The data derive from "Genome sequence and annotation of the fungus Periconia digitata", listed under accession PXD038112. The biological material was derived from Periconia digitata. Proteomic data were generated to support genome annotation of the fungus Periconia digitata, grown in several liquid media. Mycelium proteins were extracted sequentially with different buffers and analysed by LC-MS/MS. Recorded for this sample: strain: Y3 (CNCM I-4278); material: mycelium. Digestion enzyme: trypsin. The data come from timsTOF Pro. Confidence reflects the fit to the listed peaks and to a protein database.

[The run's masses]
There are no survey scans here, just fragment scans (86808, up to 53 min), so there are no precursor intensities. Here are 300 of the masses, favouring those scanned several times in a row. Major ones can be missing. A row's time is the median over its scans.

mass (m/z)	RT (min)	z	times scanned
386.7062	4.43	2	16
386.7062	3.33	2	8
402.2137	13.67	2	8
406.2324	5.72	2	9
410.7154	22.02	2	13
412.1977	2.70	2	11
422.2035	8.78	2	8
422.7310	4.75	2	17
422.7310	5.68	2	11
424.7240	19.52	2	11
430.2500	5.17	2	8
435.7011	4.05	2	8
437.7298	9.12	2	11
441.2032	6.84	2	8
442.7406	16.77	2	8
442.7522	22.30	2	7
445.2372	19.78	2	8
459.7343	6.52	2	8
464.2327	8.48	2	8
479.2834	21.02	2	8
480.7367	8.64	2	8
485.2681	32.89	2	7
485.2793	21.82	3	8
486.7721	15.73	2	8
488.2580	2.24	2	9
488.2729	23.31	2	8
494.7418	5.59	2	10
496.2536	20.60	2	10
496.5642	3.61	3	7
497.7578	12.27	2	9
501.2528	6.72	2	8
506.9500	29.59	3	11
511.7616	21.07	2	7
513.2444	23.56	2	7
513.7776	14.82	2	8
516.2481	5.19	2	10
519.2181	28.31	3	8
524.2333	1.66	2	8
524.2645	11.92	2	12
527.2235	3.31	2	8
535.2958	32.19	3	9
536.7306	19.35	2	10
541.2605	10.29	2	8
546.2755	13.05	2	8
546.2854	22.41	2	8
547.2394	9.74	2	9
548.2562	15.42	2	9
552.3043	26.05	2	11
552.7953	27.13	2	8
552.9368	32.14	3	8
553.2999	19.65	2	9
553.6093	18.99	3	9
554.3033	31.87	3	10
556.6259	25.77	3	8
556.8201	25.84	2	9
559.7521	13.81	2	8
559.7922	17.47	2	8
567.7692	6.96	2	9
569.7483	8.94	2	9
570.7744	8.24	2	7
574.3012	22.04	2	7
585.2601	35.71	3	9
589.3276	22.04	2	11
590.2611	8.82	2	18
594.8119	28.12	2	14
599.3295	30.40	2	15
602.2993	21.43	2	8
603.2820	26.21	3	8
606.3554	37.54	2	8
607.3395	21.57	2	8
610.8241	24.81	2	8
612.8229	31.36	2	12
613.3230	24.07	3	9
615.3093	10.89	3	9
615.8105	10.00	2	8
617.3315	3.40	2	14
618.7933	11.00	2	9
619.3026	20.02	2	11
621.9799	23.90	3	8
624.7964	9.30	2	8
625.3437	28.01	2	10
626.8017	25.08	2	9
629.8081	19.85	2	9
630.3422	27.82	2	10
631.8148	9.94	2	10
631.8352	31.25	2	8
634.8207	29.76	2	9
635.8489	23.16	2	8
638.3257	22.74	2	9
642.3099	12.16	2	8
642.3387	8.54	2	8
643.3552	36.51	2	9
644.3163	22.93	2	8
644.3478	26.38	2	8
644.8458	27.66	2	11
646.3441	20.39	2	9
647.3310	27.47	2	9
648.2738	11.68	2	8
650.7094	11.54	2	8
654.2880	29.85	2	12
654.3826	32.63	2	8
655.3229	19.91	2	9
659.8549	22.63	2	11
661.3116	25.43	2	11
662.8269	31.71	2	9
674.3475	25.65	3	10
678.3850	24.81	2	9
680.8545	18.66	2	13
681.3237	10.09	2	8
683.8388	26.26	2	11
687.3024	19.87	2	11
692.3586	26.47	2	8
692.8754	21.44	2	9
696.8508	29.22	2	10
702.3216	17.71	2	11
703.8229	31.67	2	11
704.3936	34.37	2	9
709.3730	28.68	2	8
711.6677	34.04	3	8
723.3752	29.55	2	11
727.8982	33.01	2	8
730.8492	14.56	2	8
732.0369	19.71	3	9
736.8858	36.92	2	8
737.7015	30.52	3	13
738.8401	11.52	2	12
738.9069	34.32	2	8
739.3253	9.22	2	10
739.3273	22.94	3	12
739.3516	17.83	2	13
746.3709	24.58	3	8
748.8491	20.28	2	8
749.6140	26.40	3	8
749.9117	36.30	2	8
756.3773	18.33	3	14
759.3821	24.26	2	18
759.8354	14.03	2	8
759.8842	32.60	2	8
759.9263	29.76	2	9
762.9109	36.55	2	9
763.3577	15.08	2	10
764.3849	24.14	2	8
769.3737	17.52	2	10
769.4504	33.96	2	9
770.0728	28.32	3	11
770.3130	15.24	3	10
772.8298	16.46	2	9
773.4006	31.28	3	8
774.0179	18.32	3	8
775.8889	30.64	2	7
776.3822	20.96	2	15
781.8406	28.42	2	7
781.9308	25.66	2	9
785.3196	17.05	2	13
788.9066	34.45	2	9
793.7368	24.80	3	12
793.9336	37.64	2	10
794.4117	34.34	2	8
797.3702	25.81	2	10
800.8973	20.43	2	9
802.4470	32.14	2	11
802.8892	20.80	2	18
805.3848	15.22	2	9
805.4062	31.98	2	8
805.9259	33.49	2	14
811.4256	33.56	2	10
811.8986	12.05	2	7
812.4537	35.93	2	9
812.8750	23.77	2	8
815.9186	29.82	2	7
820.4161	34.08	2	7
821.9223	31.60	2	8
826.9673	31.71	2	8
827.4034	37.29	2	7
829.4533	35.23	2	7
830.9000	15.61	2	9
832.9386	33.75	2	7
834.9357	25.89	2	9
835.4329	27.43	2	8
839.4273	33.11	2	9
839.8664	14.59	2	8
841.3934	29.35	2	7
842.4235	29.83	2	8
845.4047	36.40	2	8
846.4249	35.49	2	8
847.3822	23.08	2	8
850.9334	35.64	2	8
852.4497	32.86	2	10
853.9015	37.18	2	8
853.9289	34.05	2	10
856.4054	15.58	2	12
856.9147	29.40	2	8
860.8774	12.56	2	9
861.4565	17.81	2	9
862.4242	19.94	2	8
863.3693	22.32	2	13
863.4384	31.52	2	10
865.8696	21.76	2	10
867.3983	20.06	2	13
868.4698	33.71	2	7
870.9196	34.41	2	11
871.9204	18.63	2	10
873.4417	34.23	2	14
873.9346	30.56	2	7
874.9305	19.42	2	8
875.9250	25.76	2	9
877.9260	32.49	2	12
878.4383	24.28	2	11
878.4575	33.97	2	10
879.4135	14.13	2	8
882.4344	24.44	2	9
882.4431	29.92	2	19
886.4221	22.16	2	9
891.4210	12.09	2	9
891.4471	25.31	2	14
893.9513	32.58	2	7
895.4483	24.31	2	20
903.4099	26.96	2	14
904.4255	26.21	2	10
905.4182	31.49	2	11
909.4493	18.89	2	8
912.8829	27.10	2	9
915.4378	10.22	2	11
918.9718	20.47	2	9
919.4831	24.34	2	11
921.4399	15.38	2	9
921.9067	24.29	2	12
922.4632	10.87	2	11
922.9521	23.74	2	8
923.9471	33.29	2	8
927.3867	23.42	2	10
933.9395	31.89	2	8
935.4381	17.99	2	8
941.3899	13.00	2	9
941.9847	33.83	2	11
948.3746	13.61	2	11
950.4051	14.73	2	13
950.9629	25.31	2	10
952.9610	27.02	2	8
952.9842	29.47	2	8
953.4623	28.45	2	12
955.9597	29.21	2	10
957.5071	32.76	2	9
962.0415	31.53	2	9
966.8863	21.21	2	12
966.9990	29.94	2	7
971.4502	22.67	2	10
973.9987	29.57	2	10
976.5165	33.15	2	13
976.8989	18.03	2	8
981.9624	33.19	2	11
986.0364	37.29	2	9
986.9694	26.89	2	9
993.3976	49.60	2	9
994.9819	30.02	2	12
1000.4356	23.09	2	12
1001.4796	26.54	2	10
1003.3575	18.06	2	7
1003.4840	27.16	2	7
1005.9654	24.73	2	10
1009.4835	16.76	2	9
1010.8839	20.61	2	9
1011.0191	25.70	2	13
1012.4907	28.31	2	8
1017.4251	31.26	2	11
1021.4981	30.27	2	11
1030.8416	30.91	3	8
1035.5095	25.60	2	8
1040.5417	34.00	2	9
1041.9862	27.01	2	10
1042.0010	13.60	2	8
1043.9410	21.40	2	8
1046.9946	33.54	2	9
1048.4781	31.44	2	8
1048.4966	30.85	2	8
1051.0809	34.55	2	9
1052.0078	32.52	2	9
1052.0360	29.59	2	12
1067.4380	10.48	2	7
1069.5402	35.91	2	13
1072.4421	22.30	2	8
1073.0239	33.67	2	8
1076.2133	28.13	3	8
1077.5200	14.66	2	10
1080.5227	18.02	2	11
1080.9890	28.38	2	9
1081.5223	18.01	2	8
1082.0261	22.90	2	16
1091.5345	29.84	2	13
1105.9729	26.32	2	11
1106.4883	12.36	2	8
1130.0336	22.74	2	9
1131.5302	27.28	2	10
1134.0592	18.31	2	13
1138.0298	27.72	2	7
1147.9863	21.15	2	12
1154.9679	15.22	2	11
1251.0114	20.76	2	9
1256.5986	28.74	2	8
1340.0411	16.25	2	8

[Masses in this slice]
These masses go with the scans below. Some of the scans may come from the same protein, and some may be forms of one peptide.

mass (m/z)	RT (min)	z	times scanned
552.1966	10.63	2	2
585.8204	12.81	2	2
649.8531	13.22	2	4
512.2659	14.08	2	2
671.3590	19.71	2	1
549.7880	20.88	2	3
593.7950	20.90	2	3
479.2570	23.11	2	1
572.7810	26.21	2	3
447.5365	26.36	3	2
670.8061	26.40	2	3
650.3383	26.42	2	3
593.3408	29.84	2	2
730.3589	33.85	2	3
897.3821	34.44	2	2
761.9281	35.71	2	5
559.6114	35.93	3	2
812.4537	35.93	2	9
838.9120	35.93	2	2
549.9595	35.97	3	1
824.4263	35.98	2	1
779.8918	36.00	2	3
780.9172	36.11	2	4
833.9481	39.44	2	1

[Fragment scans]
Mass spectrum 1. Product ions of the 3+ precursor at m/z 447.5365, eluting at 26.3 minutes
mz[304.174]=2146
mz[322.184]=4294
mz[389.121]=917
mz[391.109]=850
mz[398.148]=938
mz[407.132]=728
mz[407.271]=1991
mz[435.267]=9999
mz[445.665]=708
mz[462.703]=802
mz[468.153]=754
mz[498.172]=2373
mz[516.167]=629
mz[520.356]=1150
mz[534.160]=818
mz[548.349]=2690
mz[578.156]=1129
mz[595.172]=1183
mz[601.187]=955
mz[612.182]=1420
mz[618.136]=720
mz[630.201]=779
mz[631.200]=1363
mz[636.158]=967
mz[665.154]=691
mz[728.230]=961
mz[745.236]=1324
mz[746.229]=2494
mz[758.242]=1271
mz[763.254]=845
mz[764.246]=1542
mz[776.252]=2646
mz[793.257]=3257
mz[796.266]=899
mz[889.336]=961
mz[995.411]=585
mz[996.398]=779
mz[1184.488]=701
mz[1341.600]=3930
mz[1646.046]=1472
Fragment annotation: 793.257: y6; 322.184: b3; 435.267: b4; 548.349: b5; 612.182: y5-H2O; 304.174: b3-H2O; 407.271: a4; 520.356: a5
Best match: HALIIYDDLSK with an iron(III) ion in place of three protons (+52.911 Da); the site is not settled
How sure: 40%
Protein: ATP synthase subunit alpha (PDIGIT_LOCUS2153, A0A9W4U388), if the peptide is right

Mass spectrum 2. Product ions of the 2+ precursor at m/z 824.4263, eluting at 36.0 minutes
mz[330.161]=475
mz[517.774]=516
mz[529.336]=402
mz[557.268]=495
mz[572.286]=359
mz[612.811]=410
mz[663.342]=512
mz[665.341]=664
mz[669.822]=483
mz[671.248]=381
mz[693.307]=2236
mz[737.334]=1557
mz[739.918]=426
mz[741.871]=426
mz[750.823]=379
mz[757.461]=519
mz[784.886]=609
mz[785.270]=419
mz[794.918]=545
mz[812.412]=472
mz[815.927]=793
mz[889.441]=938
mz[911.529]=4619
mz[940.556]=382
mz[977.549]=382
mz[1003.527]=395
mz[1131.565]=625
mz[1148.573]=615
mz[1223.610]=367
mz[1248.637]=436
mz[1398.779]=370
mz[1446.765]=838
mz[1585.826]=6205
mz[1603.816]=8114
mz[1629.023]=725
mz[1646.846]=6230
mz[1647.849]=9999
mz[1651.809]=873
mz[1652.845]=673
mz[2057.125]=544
Fragment annotation: -
Best match: no reliable match

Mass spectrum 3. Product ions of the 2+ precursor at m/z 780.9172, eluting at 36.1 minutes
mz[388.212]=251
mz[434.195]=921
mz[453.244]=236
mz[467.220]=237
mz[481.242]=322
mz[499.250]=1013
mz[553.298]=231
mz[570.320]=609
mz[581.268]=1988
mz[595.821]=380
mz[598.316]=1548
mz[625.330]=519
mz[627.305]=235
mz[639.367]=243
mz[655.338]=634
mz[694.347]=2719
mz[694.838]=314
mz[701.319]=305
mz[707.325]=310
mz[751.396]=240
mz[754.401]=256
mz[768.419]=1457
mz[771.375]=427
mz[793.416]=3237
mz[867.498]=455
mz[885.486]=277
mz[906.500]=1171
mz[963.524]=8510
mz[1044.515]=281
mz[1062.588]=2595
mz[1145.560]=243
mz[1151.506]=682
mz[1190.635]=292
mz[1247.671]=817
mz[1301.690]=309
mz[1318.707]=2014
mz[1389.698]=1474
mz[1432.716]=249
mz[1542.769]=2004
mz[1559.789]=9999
Fragment annotation: 434.195: y4; 581.268: y5; 694.347: y6; 793.416: y7; 906.500: y8; 963.524: y9; 1062.588: y10; 1190.635: y11; 595.821: y11++; 1247.671: y12; 1318.707: y13; 499.250: b5; 598.316: b6; 655.338: b7; 768.419: b8; 867.498: b9; 388.212: y7-H2O++; 1301.690: y13-NH3; 481.242: b5-H2O; 751.396: b8-NH3; 570.320: a6
Best match: LEAGQVGIVLFGSDR
How sure: 99%
Protein: ATP synthase subunit alpha (PDIGIT_LOCUS2153, A0A9W4U388)

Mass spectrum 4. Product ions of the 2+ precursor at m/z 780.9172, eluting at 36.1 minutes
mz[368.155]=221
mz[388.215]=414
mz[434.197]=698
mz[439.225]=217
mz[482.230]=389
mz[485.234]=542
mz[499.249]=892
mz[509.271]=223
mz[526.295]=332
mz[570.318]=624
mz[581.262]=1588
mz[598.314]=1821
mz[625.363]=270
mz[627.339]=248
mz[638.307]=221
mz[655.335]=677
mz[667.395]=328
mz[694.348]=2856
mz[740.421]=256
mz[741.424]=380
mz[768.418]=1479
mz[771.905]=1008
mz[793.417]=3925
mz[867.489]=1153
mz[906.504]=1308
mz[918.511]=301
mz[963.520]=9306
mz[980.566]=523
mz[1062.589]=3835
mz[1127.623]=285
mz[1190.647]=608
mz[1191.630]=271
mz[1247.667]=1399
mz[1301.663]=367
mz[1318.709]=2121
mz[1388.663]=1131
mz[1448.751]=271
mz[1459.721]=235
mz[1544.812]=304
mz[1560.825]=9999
Same precursor as scan 3 and at about the same time. Recurring here: scan 3's y6, y7, y8, y9, y10, y11, y12 and y13.
Fragment annotation: 434.197: y4; 581.262: y5; 694.348: y6; 793.417: y7; 906.504: y8; 963.520: y9; 1062.589: y10; 1190.647: y11; 1247.667: y12; 1318.709: y13; 499.249: b5; 598.314: b6; 655.335: b7; 768.418: b8; 867.489: b9; 980.566: b10; 638.307: b7-NH3; 570.318: a6; 627.339: a7; 740.421: a8; 1560.825: precursor
Best match: LEAGQVGIVLFGSDR
How sure: 99%
Protein: ATP synthase subunit alpha (PDIGIT_LOCUS2153, A0A9W4U388)

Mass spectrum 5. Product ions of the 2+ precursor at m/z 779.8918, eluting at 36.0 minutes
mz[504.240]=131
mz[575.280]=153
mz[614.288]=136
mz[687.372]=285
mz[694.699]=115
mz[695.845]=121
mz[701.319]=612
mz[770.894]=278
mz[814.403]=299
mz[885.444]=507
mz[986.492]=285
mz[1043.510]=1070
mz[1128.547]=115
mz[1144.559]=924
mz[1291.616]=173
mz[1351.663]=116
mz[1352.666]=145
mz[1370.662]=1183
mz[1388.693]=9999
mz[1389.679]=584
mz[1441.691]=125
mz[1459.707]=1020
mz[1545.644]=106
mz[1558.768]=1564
Fragment annotation: 614.288: y4; 701.319: y5; 814.403: y6; 885.444: y7; 986.492: y8; 1043.510: y9; 1144.559: y10; 1291.616: y11; 1388.693: y12; 1459.707: y13; 1370.662: y12-H2O; 1441.691: y13-H2O; 770.894: precursor-H2O++; 504.240: int(PFTGT); 575.280: int(PFTGTA)
Best match: VAPFTGTAISEYFR
How sure: 99%
Protein: ATP synthase subunit alpha (PDIGIT_LOCUS2153, A0A9W4U388)

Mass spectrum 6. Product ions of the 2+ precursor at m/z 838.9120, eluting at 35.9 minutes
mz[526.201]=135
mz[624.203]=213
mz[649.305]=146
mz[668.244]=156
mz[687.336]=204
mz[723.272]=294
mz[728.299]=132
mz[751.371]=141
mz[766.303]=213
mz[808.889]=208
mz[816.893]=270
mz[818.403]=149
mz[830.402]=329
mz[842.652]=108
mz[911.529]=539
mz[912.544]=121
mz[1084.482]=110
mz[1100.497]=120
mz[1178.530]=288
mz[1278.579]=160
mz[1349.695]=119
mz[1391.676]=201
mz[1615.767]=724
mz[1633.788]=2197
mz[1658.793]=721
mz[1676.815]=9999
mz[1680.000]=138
Fragment annotation: 911.529: y9; 1178.530: y11; 766.303: b7; 687.336: y13-NH3++; 751.371: y14-NH3++; 830.402: precursor-NH3++; 1676.815: precursor
Best match: TGQIVDVPVGEALLGR with an iron(III) ion in place of three protons (+52.911 Da); the site is not settled
How sure: 25%
Protein: ATP synthase subunit alpha (PDIGIT_LOCUS2153, A0A9W4U388), if the peptide is right

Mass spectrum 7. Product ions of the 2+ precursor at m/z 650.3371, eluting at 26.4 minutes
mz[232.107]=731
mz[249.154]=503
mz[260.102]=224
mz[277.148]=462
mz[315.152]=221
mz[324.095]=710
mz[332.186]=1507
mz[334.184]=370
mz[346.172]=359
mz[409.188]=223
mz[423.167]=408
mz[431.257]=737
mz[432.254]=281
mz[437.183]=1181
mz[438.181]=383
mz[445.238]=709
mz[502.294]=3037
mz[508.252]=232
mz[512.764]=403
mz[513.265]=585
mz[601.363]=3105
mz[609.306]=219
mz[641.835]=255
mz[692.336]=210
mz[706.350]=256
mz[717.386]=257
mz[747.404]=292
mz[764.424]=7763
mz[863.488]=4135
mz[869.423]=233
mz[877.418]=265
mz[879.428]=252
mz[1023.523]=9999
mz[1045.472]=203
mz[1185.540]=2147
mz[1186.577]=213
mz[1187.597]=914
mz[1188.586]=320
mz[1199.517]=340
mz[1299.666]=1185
Fragment annotation: 332.186: y3; 431.257: y4; 502.294: y5; 601.363: y6; 764.424: y7; 863.488: y8; 432.254: y8++; 1023.523: y9; 1186.577: y10; 277.148: b2; 437.183: b3; 869.423: b7; 747.404: y7-NH3; 249.154: a2; 409.188: a3; 1299.666: precursor; 260.102: int(C(cam)V); 423.167: int(YC(cam)V)
Best match: LYC(cam)VYVAVGQK
How sure: 99%
Protein: ATP synthase subunit alpha (PDIGIT_LOCUS2153, A0A9W4U388)

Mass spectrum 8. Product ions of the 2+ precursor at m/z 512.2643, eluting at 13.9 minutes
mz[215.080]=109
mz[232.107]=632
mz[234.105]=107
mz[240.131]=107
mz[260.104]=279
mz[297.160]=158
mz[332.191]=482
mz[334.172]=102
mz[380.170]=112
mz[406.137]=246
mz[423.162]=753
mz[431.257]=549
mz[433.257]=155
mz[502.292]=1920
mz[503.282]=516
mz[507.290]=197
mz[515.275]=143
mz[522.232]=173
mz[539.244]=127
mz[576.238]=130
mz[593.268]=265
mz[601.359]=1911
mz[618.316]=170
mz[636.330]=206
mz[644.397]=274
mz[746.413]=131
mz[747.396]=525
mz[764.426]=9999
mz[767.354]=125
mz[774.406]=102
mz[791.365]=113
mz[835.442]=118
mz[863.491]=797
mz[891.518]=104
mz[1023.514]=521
Compared with scan 7, the neutral mass is about 276.15 Da lighter. Shared peaks include scan 7's y3, y4, y5, y6, y7 and y8. Moved by the same mass: scan 7's b7 to 593.268 (b5 here).
Fragment annotation: 332.191: y3; 431.257: y4; 502.292: y5; 601.359: y6; 764.426: y7; 863.491: y8; 260.104: b2; 423.162: b3; 522.232: b4; 593.268: b5; 747.396: y7-NH3; 232.107: a2; 1023.514: precursor; 334.172: int(YVA)
Best match: C(cam)VYVAVGQK
How sure: 99%
Protein: ATP synthase subunit alpha (PDIGIT_LOCUS2153, A0A9W4U388)

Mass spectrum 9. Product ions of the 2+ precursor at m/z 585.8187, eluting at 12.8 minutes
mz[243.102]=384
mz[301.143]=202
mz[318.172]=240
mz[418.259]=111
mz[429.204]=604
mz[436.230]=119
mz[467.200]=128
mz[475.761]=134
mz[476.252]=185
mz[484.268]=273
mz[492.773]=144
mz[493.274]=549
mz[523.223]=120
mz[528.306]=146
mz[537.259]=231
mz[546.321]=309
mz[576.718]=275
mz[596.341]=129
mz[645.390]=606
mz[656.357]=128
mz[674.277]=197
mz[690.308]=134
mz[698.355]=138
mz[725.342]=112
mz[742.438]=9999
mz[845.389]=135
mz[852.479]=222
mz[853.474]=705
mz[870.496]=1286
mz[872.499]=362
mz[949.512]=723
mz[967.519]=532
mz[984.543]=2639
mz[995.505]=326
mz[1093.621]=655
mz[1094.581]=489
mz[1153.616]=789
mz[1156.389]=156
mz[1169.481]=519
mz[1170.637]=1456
Fragment annotation: 418.259: y4; 546.321: y5; 645.390: y6; 742.438: y7; 870.496: y8; 984.543: y9; 492.773: y9++; 301.143: b3; 429.204: b4; 528.306: y5-H2O; 852.479: y8-H2O; 853.474: y8-NH3; 967.519: y9-NH3; 484.268: y9-NH3++; 1170.637: precursor
Best match: SVNQPVQTGLK
How sure: 99%
Protein: ATP synthase subunit alpha (PDIGIT_LOCUS2153, A0A9W4U388)

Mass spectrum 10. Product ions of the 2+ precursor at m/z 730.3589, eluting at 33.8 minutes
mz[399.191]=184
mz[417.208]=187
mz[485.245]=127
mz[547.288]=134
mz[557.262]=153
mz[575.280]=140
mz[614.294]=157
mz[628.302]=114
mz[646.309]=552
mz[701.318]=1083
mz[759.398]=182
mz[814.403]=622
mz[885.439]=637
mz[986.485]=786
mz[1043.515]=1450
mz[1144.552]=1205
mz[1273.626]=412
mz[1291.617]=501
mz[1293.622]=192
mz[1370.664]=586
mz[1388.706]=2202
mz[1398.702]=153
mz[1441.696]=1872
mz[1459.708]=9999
Compared with scan 5, this peptide measures about 99.07 Da lighter. Shared peaks include that scan's y4, y5, y6, y7, y8, y9, y10 and y11.
Fragment annotation: 485.245: y3; 614.294: y4; 701.318: y5; 814.403: y6; 885.439: y7; 986.485: y8; 1043.515: y9; 1144.552: y10; 1291.617: y11; 417.208: b4; 575.280: b6; 646.309: b7; 759.398: b8; 399.191: y6-NH3++; 1273.626: y11-H2O; 1370.664: y12-H2O; 557.262: b6-H2O; 628.302: b7-H2O; 1459.708: precursor
Best match: APFTGTAISEYFR
How sure: 99%
Protein: ATP synthase subunit alpha (PDIGIT_LOCUS2153, A0A9W4U388)

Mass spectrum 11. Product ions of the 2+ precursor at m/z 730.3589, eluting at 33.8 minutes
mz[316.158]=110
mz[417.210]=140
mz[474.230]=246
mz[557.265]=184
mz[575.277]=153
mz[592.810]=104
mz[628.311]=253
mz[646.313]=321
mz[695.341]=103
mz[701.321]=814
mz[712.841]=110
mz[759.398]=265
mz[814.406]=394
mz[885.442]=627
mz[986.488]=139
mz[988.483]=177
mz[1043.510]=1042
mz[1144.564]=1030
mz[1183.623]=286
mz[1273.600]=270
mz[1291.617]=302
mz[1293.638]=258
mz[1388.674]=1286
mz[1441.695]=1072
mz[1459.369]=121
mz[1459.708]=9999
The same precursor as scan 10 and at about the same time. Shared peaks include scan 10's b8, y5, y6, y7, y8, y9, y10 and y11.
Fragment annotation: 701.321: y5; 814.406: y6; 885.442: y7; 986.488: y8; 1043.510: y9; 1144.564: y10; 1291.617: y11; 1388.674: y12; 316.158: b3; 417.210: b4; 474.230: b5; 575.277: b6; 646.313: b7; 759.398: b8; 1273.600: y11-H2O; 557.265: b6-H2O; 628.311: b7-H2O; 1459.708: precursor
Best match: APFTGTAISEYFR
How sure: 99%
Protein: ATP synthase subunit alpha (PDIGIT_LOCUS2153, A0A9W4U388)

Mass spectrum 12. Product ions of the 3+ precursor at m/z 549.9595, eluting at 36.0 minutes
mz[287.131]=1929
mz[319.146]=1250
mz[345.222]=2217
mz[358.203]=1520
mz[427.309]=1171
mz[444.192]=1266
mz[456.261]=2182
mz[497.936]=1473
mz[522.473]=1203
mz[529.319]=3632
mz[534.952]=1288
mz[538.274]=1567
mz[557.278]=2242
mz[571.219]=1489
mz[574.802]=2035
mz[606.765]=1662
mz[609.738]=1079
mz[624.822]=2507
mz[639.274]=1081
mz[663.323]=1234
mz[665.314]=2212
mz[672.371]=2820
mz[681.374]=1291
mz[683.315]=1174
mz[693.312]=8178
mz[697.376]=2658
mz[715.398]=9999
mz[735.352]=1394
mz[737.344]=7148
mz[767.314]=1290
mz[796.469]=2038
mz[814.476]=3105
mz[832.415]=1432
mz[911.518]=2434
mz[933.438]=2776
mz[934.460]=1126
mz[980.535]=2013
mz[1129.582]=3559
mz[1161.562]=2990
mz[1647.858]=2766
Fragment annotation: 345.222: y3; 715.398: y7; 358.203: y7++; 814.476: y8; 911.518: y9; 456.261: y9++; 624.822: y12++; 681.374: y13++; 287.131: b3; 737.344: b7; 933.438: b9; 697.376: y7-H2O; 796.469: y8-H2O; 672.371: y13-H2O++
Best match: TGQIVDVPVGEALLGR with an aluminium ion in place of three protons (+23.958 Da); the site is not settled
How sure: 40%
Protein: ATP synthase subunit alpha (PDIGIT_LOCUS2153, A0A9W4U388), if the peptide is right

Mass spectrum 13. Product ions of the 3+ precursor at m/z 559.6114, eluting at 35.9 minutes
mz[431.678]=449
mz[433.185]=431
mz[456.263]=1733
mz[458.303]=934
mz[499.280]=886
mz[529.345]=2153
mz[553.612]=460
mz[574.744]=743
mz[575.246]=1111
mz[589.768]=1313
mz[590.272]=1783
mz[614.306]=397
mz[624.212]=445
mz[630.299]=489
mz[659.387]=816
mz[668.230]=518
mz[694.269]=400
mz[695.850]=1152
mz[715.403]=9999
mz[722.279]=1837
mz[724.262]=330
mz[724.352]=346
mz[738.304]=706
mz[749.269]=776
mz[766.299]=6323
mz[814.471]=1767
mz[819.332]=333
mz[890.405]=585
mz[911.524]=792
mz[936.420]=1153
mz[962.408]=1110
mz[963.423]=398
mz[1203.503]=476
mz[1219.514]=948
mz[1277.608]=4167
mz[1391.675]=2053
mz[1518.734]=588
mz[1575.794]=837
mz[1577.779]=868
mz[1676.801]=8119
Fragment annotation: 458.303: y4; 529.345: y5; 715.403: y7; 814.471: y8; 911.524: y9; 456.263: y9++; 589.768: y11++; 1277.608: y12; 695.850: y13++; 1518.734: y14; 1575.794: y15; 499.280: b5; 766.299: b7; 962.408: b9; 1219.514: b12; 630.299: y12-H2O++; 749.269: b7-NH3; 553.612: precursor-H2O+++; 1676.801: precursor; 590.272: y11++ 13C
Best match: TGQIVDVPVGEALLGR with an iron(III) ion in place of three protons (+52.911 Da) (unlocalised)
How sure: 90%
Protein: ATP synthase subunit alpha (PDIGIT_LOCUS2153, A0A9W4U388)

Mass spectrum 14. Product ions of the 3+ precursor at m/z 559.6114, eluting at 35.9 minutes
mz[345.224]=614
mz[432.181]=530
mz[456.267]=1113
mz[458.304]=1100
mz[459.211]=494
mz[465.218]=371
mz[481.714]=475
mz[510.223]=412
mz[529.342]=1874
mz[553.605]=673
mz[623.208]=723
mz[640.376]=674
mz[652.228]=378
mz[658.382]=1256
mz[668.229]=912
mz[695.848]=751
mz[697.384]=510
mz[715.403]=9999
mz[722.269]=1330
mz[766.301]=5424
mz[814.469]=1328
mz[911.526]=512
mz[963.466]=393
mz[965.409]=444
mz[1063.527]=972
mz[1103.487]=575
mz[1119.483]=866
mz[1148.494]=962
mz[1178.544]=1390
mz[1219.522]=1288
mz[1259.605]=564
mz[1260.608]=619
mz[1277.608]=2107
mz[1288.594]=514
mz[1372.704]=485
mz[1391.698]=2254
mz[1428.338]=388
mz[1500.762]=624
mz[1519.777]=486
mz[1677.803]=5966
The same precursor as scan 13 and at about the same time. Recurring here: scan 13's y4, y5, y7, y8, y9, y9++, y12 and y13++.
Fragment annotation: 345.224: y3; 458.304: y4; 529.342: y5; 658.382: y6; 715.403: y7; 814.469: y8; 911.526: y9; 456.267: y9++; 1178.544: y11; 1277.608: y12; 695.848: y13++; 766.301: b7; 1148.494: b11; 1219.522: b12; 640.376: y6-H2O; 1259.605: y12-H2O; 1372.704: y13-H2O; 1500.762: y14-H2O; 553.605: precursor-H2O+++; 1260.608: y12-H2O 13C
Best match: TGQIVDVPVGEALLGR, carrying an iron(III) ion in place of three protons (+52.911 Da) at an undetermined site
How sure: 90%
Protein: ATP synthase subunit alpha (PDIGIT_LOCUS2153, A0A9W4U388)

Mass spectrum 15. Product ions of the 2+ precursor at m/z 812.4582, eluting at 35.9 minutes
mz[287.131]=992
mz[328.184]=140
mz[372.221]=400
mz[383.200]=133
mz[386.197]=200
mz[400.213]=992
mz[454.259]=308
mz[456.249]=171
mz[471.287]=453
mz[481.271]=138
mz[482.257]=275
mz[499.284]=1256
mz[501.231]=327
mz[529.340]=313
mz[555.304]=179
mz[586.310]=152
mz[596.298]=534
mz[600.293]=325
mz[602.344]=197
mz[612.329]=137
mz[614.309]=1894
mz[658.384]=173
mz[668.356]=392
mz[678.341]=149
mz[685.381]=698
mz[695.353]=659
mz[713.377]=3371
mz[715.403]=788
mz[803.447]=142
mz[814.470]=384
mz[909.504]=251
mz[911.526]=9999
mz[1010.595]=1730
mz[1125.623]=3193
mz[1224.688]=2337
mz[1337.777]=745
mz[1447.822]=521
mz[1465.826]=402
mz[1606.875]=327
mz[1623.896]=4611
Compared with scan 13, the neutral mass is about 52.91 Da lighter. The peaks in common include that scan's b5, y5, y7, y8 and y9. Moved by the same mass: that scan's b7 to 713.377, b9 to 909.504, y12 to 1224.688, y14 to 1465.826.
Fragment annotation: 529.340: y5; 658.384: y6; 715.403: y7; 814.470: y8; 911.526: y9; 1010.595: y10; 1125.623: y11; 1224.688: y12; 1337.777: y13; 1465.826: y14; 287.131: b3; 400.213: b4; 499.284: b5; 614.309: b6; 713.377: b7; 909.504: b9; 1447.822: y14-H2O; 481.271: b5-H2O; 482.257: b5-NH3; 596.298: b6-H2O; 372.221: a4; 471.287: a5; 685.381: a7; 803.447: precursor-H2O++; 1623.896: precursor; 328.184: int(IVD)
Best match: TGQIVDVPVGEALLGR
How sure: 99%
Protein: ATP synthase subunit alpha (PDIGIT_LOCUS2153, A0A9W4U388)

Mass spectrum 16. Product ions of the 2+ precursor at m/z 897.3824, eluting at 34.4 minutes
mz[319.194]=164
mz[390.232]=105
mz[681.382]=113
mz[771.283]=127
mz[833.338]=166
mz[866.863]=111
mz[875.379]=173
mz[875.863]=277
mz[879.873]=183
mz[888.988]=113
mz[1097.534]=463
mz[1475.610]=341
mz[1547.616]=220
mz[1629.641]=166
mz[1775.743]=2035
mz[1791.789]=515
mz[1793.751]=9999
Fragment annotation: 319.194: y3; 390.232: y4; 1547.616: y15-H2O; 1629.641: b16-H2O; 1793.751: precursor
Best match: EVAAFAQFGSDLDAATK plus an iron(III) ion in place of three protons (+52.911 Da), site not determined
How sure: 40%
Protein: ATP synthase subunit alpha (PDIGIT_LOCUS2153, A0A9W4U388), if the peptide is right

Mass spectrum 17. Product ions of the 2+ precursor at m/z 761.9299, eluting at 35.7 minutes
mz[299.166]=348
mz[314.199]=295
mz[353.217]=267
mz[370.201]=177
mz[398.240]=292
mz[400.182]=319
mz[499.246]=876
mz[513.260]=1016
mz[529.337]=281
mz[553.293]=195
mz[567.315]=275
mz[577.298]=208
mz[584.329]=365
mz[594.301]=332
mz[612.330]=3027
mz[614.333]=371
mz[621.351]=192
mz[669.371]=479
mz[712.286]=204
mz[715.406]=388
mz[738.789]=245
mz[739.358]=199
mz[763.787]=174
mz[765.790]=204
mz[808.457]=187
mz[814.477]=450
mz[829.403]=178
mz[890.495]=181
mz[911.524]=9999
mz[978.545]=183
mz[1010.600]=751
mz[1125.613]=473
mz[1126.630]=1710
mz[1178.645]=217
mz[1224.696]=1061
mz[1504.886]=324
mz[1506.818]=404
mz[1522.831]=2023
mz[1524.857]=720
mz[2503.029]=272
Against scan 15, the neutral mass is about 101.06 Da lighter. Recurring here: scan 15's y5, y7, y8, y9, y10, y11 and y12. Shifted by that mass: that scan's b6 to 513.260 (b5 here), b7 to 612.330 (b6 here), b9 to 808.457 (b8 here).
Fragment annotation: 529.337: y5; 715.406: y7; 814.477: y8; 911.524: y9; 1010.600: y10; 1125.613: y11; 1224.696: y12; 299.166: b3; 398.240: b4; 513.260: b5; 612.330: b6; 808.457: b8; 1178.645: b12; 353.217: int(VPVG); 567.315: int(PVGEAL)
Best match: GQIVDVPVGEALLGR
How sure: 99%
Protein: ATP synthase subunit alpha (PDIGIT_LOCUS2153, A0A9W4U388)

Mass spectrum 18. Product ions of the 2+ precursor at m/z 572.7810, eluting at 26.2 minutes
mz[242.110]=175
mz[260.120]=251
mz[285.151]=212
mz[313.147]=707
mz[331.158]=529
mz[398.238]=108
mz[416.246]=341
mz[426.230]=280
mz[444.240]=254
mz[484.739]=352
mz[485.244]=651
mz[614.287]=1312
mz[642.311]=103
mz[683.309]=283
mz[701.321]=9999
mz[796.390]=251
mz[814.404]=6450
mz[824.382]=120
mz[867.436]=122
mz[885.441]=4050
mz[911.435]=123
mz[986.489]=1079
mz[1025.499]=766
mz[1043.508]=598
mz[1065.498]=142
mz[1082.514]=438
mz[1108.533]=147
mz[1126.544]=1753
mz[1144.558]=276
Compared with scan 10, this peptide measures about 315.16 Da lighter. The peaks in common include scan 10's y3, y4, y5, y6, y7, y8 and y9. Moved by the same mass: scan 10's b6 to 260.120 (b3 here), b7 to 331.158 (b4 here), b8 to 444.240 (b5 here).
Fragment annotation: 485.244: y3; 614.287: y4; 701.321: y5; 814.404: y6; 885.441: y7; 986.489: y8; 1043.508: y9; 260.120: b3; 331.158: b4; 444.240: b5; 683.309: y5-H2O; 796.390: y6-H2O; 867.436: y7-H2O; 484.739: y8-H2O++; 1025.499: y9-H2O; 242.110: b3-H2O; 313.147: b4-H2O; 426.230: b5-H2O; 642.311: b7-H2O; 416.246: a5; 1144.558: precursor
Best match: TGTAISEYFR
How sure: 99%
Protein: ATP synthase subunit alpha (PDIGIT_LOCUS2153, A0A9W4U388)

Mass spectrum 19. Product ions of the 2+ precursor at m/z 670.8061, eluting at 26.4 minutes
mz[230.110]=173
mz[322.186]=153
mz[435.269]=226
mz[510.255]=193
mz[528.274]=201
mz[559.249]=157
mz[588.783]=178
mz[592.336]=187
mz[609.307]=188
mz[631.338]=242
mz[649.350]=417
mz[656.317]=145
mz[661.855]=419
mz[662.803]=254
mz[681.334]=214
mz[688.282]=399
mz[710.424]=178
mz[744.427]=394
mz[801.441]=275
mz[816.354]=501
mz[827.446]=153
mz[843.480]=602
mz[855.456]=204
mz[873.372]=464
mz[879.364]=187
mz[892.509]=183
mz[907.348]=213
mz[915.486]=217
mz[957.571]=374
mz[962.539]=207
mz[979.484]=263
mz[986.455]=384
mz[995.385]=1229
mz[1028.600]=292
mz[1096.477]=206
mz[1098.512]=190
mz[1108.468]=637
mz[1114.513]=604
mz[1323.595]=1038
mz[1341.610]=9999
Fragment annotation: -
Best match: no peptide assigned

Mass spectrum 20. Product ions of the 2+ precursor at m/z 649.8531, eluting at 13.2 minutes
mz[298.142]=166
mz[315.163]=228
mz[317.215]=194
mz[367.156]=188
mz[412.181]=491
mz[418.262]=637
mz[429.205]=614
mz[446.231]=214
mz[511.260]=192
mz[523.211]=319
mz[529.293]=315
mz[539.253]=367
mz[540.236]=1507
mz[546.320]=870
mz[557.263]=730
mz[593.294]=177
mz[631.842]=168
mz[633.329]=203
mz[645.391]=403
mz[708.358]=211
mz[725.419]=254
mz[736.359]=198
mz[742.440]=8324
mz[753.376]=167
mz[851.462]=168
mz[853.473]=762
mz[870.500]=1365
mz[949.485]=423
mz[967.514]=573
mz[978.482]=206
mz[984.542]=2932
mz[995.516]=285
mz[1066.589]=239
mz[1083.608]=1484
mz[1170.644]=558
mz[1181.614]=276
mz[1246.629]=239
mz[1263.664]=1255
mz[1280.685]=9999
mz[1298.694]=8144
Against scan 9, the neutral mass is about 128.07 Da heavier. Recurring here: that scan's y4, y5, y6, y7, y8 and y9. Moved by the same mass: that scan's b3 to 429.205 (b4 here), b4 to 557.263 (b5 here).
Fragment annotation: 317.215: y3; 418.262: y4; 546.320: y5; 645.391: y6; 742.440: y7; 870.500: y8; 984.542: y9; 1083.608: y10; 1170.644: y11; 315.163: b3; 429.205: b4; 557.263: b5; 753.376: b7; 529.293: y5-NH3; 725.419: y7-NH3; 853.473: y8-NH3; 967.514: y9-NH3; 1066.589: y10-NH3; 298.142: b3-NH3; 412.181: b4-NH3; 539.253: b5-H2O; 540.236: b5-NH3; 736.359: b7-NH3; 1298.694: precursor
Best match: QSVNQPVQTGLK
How sure: 99%
Protein: ATP synthase subunit alpha (PDIGIT_LOCUS2153, A0A9W4U388)

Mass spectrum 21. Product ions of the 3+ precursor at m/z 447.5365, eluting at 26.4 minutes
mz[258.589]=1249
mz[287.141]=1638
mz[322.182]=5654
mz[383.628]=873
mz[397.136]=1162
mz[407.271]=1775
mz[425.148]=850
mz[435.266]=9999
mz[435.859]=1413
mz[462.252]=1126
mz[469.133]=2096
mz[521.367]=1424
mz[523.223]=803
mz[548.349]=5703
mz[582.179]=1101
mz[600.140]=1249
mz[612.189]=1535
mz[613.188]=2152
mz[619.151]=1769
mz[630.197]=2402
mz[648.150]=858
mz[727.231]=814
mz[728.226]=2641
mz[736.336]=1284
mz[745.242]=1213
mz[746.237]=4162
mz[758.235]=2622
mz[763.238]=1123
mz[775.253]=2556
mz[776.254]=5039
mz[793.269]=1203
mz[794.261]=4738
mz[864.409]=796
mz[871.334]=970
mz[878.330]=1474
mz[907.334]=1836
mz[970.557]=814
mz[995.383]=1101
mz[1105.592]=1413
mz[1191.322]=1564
Fragment annotation: 462.252: y4; 630.197: y5; 793.269: y6; 397.136: y6++; 322.182: b3; 435.266: b4; 548.349: b5; 612.189: y5-H2O; 775.253: y6-H2O; 407.271: a4
Best match: HALIIYDDLSK, carrying an iron(III) ion in place of three protons (+52.911 Da) at an undetermined site
How sure: 90%
Protein: ATP synthase subunit alpha (PDIGIT_LOCUS2153, A0A9W4U388)

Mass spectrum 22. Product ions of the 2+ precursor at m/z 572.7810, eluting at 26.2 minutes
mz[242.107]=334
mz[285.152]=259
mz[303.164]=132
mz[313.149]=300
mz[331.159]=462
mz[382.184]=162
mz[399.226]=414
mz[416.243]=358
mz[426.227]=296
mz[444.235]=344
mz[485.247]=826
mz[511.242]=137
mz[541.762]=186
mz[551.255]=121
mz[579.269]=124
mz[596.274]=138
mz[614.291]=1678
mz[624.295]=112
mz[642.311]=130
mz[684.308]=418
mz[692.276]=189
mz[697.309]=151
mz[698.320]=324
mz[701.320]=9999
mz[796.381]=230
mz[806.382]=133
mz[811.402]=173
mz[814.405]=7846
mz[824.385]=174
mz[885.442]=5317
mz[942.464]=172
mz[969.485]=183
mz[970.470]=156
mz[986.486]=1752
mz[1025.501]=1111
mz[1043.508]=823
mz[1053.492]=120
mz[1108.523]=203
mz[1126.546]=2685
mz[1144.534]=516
The same precursor as scan 18 and at about the same time. Recurring here: that scan's b4, y3, y4, y5, y6, y7, y8 and y9.
Fragment annotation: 485.247: y3; 614.291: y4; 701.320: y5; 814.405: y6; 885.442: y7; 986.486: y8; 1043.508: y9; 331.159: b4; 596.274: y4-H2O; 1025.501: y9-H2O; 313.149: b4-H2O; 426.227: b5-H2O; 642.311: b7-H2O; 303.164: a4
Best match: TGTAISEYFR
How sure: 99%
Protein: ATP synthase subunit alpha (PDIGIT_LOCUS2153, A0A9W4U388)

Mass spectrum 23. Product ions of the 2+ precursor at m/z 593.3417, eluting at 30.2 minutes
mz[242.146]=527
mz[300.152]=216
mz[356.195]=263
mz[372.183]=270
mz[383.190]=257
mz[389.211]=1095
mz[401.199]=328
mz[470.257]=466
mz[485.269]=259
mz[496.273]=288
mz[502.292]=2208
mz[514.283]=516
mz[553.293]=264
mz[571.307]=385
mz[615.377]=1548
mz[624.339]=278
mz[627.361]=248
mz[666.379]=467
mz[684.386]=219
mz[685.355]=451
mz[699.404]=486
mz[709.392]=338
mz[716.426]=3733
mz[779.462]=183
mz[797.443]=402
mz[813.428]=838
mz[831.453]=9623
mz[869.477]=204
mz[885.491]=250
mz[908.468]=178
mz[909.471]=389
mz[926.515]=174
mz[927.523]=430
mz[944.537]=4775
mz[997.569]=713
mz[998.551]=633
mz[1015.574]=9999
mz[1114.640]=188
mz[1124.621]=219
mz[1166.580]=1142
Fragment annotation: 389.211: y3; 502.292: y4; 615.377: y5; 716.426: y6; 831.453: y7; 944.537: y8; 1015.574: y9; 1114.640: y10; 242.146: b3; 470.257: b5; 571.307: b6; 684.386: b7; 372.183: y3-NH3; 485.269: y4-NH3; 699.404: y6-NH3; 813.428: y7-H2O; 926.515: y8-H2O; 927.523: y8-NH3; 997.569: y9-H2O; 998.551: y9-NH3; 553.293: b6-H2O; 666.379: b7-H2O; 779.462: b8-H2O; 300.152: int(ALD); 401.199: int(ALDT)
Best match: AVALDTILNQK
How sure: 99%
Protein: ATP synthase subunit alpha (PDIGIT_LOCUS2153, A0A9W4U388)

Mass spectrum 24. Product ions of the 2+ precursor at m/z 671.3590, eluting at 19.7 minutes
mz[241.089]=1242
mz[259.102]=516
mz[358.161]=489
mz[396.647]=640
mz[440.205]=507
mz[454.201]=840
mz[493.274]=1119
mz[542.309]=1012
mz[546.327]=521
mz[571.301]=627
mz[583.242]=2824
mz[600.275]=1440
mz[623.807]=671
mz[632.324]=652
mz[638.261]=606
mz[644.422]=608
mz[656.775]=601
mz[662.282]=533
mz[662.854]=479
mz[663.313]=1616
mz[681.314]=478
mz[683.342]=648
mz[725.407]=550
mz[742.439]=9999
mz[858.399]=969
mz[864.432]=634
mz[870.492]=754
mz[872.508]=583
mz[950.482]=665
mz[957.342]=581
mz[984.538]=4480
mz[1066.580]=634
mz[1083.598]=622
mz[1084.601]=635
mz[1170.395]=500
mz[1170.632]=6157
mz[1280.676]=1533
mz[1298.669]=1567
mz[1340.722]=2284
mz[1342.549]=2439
Against scan 20, the neutral mass is about 43.01 Da heavier. Recurring here: that scan's y5, y7, y8, y9, y10 and y11. Shifted by that mass: scan 20's b5 to 600.275.
Fragment annotation: 546.327: y5; 742.439: y7; 870.492: y8; 984.538: y9; 1083.598: y10; 542.309: y10++; 1170.632: y11; 259.102: b2; 600.275: b5; 725.407: y7-NH3; 1066.580: y10-NH3; 241.089: b2-H2O; 454.201: b4-H2O; 583.242: b5-NH3; 662.854: precursor-NH3++; 1084.601: y10 13C
Best match: (carb)-QSVNQPVQTGLK
How sure: 85%
Protein: ATP synthase subunit alpha (PDIGIT_LOCUS2153, A0A9W4U388)

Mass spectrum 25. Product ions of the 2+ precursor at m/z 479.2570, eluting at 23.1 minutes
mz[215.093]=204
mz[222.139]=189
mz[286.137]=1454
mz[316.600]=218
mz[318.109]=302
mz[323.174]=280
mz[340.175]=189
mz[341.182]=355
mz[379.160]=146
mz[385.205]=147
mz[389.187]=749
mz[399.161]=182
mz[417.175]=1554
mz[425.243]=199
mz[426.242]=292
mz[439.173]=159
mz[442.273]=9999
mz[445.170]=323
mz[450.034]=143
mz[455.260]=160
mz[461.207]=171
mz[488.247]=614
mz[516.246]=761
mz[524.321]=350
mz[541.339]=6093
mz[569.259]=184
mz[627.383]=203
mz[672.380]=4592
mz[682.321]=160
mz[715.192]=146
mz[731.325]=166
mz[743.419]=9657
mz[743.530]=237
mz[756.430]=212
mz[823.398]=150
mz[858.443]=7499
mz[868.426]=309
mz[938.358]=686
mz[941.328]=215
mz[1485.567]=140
Fragment annotation: 442.273: y4; 541.339: y5; 672.380: y6; 743.419: y7; 858.443: y8; 286.137: b3; 417.175: b4; 516.246: b5; 425.243: y4-NH3; 524.321: y5-NH3; 399.161: b4-H2O; 488.247: a5; 318.109: int(DAM)
Best match: VDAMVPIGR
How sure: 99%
Protein: ATP synthase subunit alpha (PDIGIT_LOCUS2153, A0A9W4U388)

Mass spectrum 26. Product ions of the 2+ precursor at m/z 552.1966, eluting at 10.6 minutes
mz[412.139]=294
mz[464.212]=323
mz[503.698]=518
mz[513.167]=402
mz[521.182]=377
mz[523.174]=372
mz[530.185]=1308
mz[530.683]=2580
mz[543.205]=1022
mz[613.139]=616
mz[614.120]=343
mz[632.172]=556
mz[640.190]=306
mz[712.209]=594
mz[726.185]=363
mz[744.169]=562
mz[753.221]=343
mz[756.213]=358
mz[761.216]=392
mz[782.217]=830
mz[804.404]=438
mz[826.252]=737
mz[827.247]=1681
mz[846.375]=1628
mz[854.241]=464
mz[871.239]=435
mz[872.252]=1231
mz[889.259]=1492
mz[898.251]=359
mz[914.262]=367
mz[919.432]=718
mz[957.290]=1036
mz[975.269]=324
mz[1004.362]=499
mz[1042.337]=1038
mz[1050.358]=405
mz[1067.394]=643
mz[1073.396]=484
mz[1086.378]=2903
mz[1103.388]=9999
Fragment annotation: 464.212: y4; 889.259: y7; 640.190: b5; 826.252: b7; 957.290: b8; 871.239: y7-H2O; 872.252: y7-NH3; 543.205: precursor-H2O++
Best match: TLEENDAMK, carrying an iron(III) ion in place of three protons (+52.911 Da) at an undetermined site
How sure: 40%
Protein: ATP synthase subunit alpha (PDIGIT_LOCUS2153, A0A9W4U388), if the peptide is right

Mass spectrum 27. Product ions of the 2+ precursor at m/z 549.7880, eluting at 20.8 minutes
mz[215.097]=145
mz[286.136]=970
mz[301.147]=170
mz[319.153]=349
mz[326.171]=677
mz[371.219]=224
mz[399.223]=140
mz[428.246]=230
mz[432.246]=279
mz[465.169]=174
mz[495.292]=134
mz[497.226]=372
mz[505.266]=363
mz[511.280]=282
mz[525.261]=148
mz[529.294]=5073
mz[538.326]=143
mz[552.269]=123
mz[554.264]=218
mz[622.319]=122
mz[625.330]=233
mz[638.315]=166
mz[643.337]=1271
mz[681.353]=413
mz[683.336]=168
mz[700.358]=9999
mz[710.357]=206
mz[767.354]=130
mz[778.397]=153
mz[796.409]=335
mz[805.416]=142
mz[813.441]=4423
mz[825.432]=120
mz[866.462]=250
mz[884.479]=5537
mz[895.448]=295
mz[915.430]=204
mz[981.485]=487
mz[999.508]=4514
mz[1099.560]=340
Fragment annotation: 432.246: y4; 529.294: y5; 643.337: y6; 700.358: y7; 813.441: y8; 884.479: y9; 999.508: y10; 286.136: b3; 399.223: b4; 895.448: b9; 301.147: y3-H2O; 511.280: y5-H2O; 625.330: y6-H2O; 683.336: y7-NH3; 796.409: y8-NH3; 866.462: y9-H2O; 981.485: y10-H2O; 552.269: b6-H2O; 326.171: int(PID)
Best match: VDALGNPIDGK
How sure: 99%
Protein: ATP synthase subunit alpha (PDIGIT_LOCUS2153, A0A9W4U388)

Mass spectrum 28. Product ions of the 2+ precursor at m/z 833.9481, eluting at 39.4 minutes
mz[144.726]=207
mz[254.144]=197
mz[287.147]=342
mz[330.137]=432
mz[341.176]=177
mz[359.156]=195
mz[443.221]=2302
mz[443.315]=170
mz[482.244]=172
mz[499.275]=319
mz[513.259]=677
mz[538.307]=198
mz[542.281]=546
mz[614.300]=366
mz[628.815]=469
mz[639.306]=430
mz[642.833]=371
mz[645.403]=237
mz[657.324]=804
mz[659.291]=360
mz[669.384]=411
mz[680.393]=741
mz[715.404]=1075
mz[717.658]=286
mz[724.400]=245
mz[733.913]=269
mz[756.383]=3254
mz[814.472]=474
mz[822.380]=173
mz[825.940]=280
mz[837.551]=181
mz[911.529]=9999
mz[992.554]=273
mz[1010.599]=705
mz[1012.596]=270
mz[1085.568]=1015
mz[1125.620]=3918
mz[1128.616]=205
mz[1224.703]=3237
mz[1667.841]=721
Fragment annotation: 715.404: y7; 814.472: y8; 911.529: y9; 1010.599: y10; 1125.620: y11; 1224.703: y12; 669.384: y13++; 330.137: b3; 443.221: b4; 542.281: b5; 657.324: b6; 756.383: b7; 724.400: y14-H2O++; 639.306: b6-H2O
Best match: (carb)-TGQIVDVPVGEALLGR
How sure: 35%
Protein: ATP synthase subunit alpha (PDIGIT_LOCUS2153, A0A9W4U388), if the peptide is right

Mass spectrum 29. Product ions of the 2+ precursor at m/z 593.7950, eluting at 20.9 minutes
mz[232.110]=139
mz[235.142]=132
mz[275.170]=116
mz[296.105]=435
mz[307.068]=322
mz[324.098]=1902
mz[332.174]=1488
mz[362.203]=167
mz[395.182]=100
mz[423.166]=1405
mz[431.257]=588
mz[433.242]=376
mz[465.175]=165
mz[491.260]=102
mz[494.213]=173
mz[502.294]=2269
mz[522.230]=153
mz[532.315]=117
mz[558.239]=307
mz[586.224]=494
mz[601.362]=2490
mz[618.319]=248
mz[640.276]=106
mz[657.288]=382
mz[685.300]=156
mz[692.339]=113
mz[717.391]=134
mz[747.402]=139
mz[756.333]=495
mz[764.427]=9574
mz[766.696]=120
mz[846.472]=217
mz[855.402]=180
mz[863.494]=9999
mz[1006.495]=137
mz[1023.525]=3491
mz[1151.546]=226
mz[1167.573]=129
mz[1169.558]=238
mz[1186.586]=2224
Compared with scan 7, this peptide measures about 113.08 Da lighter. The peaks in common include scan 7's y4, y5, y6, y7, y8 and y9. Shifted by that mass: that scan's b3 to 324.098 (b2 here), b7 to 756.333 (b6 here).
Fragment annotation: 275.170: y2; 431.257: y4; 502.294: y5; 601.362: y6; 764.427: y7; 863.494: y8; 1023.525: y9; 324.098: b2; 423.166: b3; 586.224: b4; 685.300: b5; 756.333: b6; 855.402: b7; 747.402: y7-NH3; 846.472: y8-NH3; 1006.495: y9-NH3; 296.105: a2; 1186.586: precursor; 362.203: int(VYV); 433.242: int(VYVA)
Best match: YC(cam)VYVAVGQK
How sure: 99%
Protein: ATP synthase subunit alpha (PDIGIT_LOCUS2153, A0A9W4U388)

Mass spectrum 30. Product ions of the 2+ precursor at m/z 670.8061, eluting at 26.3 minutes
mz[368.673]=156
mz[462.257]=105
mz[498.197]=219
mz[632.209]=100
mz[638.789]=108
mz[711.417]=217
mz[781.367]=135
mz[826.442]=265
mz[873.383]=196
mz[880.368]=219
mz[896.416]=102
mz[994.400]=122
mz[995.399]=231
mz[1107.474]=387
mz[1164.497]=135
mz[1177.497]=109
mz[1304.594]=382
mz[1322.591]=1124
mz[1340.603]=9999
Fragment annotation: 711.417: b6; 826.442: b7; 994.400: b8; 1107.474: b9; 1340.603: precursor
Best match: HALIIYDDLSK, carrying an iron(III) ion in place of three protons (+52.911 Da) at an undetermined site
How sure: 40%
Protein: ATP synthase subunit alpha (PDIGIT_LOCUS2153, A0A9W4U388), if the peptide is right

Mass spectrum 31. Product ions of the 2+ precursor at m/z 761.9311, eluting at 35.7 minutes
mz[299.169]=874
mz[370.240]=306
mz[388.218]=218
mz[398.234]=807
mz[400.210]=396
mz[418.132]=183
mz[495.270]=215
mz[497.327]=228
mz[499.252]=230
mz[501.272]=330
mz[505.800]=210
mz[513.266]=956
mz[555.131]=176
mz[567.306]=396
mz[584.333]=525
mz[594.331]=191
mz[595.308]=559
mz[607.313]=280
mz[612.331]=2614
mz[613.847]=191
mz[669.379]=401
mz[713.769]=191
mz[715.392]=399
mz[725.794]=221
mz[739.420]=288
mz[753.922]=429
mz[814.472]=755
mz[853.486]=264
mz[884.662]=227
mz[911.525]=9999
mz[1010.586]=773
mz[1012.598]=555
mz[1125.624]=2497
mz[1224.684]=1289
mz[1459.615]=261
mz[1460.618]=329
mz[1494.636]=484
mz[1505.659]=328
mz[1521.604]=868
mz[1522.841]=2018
The same precursor as scan 17 and at about the same time. Shared peaks include that scan's b4, b5, b6, y8, y9, y10, y11 and y12.
Fragment annotation: 814.472: y8; 911.525: y9; 1010.586: y10; 505.800: y10++; 1125.624: y11; 1224.684: y12; 299.169: b3; 398.234: b4; 513.266: b5; 612.331: b6; 595.308: b6-NH3; 370.240: a4; 584.333: a6; 1522.841: precursor; 567.306: int(PVGEAL)
Best match: GQIVDVPVGEALLGR
How sure: 90%
Protein: ATP synthase subunit alpha (PDIGIT_LOCUS2153, A0A9W4U388)

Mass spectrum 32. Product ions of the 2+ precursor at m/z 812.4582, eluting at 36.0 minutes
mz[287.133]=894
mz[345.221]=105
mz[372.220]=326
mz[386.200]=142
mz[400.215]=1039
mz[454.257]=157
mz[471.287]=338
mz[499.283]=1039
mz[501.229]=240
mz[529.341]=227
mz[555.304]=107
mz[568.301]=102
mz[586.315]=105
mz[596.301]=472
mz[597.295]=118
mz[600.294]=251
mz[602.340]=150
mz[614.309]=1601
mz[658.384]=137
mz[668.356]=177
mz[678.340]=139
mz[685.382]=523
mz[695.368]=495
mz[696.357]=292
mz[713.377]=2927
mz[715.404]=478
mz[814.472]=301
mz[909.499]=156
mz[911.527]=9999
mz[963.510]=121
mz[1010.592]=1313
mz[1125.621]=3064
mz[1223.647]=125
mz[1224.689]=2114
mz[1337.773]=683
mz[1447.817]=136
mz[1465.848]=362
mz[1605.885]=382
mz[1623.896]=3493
The same precursor as scan 15 and at about the same time. Recurring here: that scan's y6, y7, y8, y9, y10, y11, y12 and y13.
Fragment annotation: 345.221: y3; 529.341: y5; 658.384: y6; 715.404: y7; 814.472: y8; 911.527: y9; 1010.592: y10; 1125.621: y11; 1224.689: y12; 1337.773: y13; 287.133: b3; 400.215: b4; 499.283: b5; 614.309: b6; 713.377: b7; 909.499: b9; 1447.817: y14-H2O; 596.301: b6-H2O; 695.368: b7-H2O; 696.357: b7-NH3; 372.220: a4; 471.287: a5; 586.315: a6; 685.382: a7; 1623.896: precursor
Best match: TGQIVDVPVGEALLGR
How sure: 99%
Protein: ATP synthase subunit alpha (PDIGIT_LOCUS2153, A0A9W4U388)

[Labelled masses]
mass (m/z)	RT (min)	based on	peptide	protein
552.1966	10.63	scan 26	TLEENDAMK + an iron(III) ion in place of three protons (+52.911 Da) (site open) (only a guess)	ATP synthase subunit alpha (A0A9W4U388), if the peptide is right
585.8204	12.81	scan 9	SVNQPVQTGLK	ATP synthase subunit alpha (A0A9W4U388)
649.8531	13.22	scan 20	QSVNQPVQTGLK	ATP synthase subunit alpha (A0A9W4U388)
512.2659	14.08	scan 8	C(cam)VYVAVGQK	ATP synthase subunit alpha (A0A9W4U388)
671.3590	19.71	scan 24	(carb)-QSVNQPVQTGLK	ATP synthase subunit alpha (A0A9W4U388)
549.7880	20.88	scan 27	VDALGNPIDGK	ATP synthase subunit alpha (A0A9W4U388)
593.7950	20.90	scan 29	YC(cam)VYVAVGQK	ATP synthase subunit alpha (A0A9W4U388)
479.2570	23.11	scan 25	VDAMVPIGR	ATP synthase subunit alpha (A0A9W4U388)
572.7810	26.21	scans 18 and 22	TGTAISEYFR	ATP synthase subunit alpha (A0A9W4U388)
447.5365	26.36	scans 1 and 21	HALIIYDDLSK and an iron(III) ion in place of three protons (+52.911 Da), position not fixed by the fragments	ATP synthase subunit alpha (A0A9W4U388)
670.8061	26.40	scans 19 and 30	HALIIYDDLSK + an iron(III) ion in place of three protons (+52.911 Da) (site open) (only a guess)	ATP synthase subunit alpha (A0A9W4U388), if the peptide is right
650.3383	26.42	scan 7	LYC(cam)VYVAVGQK	ATP synthase subunit alpha (A0A9W4U388)
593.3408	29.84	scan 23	AVALDTILNQK	ATP synthase subunit alpha (A0A9W4U388)
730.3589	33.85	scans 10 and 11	APFTGTAISEYFR	ATP synthase subunit alpha (A0A9W4U388)
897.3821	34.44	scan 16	EVAAFAQFGSDLDAATK + an iron(III) ion in place of three protons (+52.911 Da) (site open) (only a guess)	ATP synthase subunit alpha (A0A9W4U388), if the peptide is right
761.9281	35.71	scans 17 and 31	GQIVDVPVGEALLGR	ATP synthase subunit alpha (A0A9W4U388)
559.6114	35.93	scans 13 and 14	TGQIVDVPVGEALLGR with an iron(III) ion in place of three protons (+52.911 Da) (unlocalised)	ATP synthase subunit alpha (A0A9W4U388)
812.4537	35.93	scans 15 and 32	TGQIVDVPVGEALLGR	ATP synthase subunit alpha (A0A9W4U388)
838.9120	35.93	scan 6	TGQIVDVPVGEALLGR, carrying an iron(III) ion in place of three protons (+52.911 Da) at an undetermined site (only a guess)	ATP synthase subunit alpha (A0A9W4U388), if the peptide is right
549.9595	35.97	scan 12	TGQIVDVPVGEALLGR and an aluminium ion in place of three protons (+23.958 Da), position not fixed by the fragments (only a guess)	ATP synthase subunit alpha (A0A9W4U388), if the peptide is right
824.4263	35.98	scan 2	unknown	-
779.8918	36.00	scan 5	VAPFTGTAISEYFR	ATP synthase subunit alpha (A0A9W4U388)
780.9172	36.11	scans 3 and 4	LEAGQVGIVLFGSDR	ATP synthase subunit alpha (A0A9W4U388)
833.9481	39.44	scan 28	(carb)-TGQIVDVPVGEALLGR (only a guess)	ATP synthase subunit alpha (A0A9W4U388), if the peptide is right

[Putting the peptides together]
- Scans 3, 4, 5, 7, 8, 9, 10, 11, 13, 14, 15, 17, 18, 20, 21, 22, 23, 24, 25, 27, 29, 31 and 32: 15 peptides of ATP synthase subunit alpha (PDIGIT_LOCUS2153, A0A9W4U388). These scans cover residues 110-124, 135-150, 152-162, 184-195, 197-205, 221-231, 243-253, 289-302 and 307-317 of its 553 residues. Scans 1, 6, 12, 16, 26, 28 and 30 may belong here too.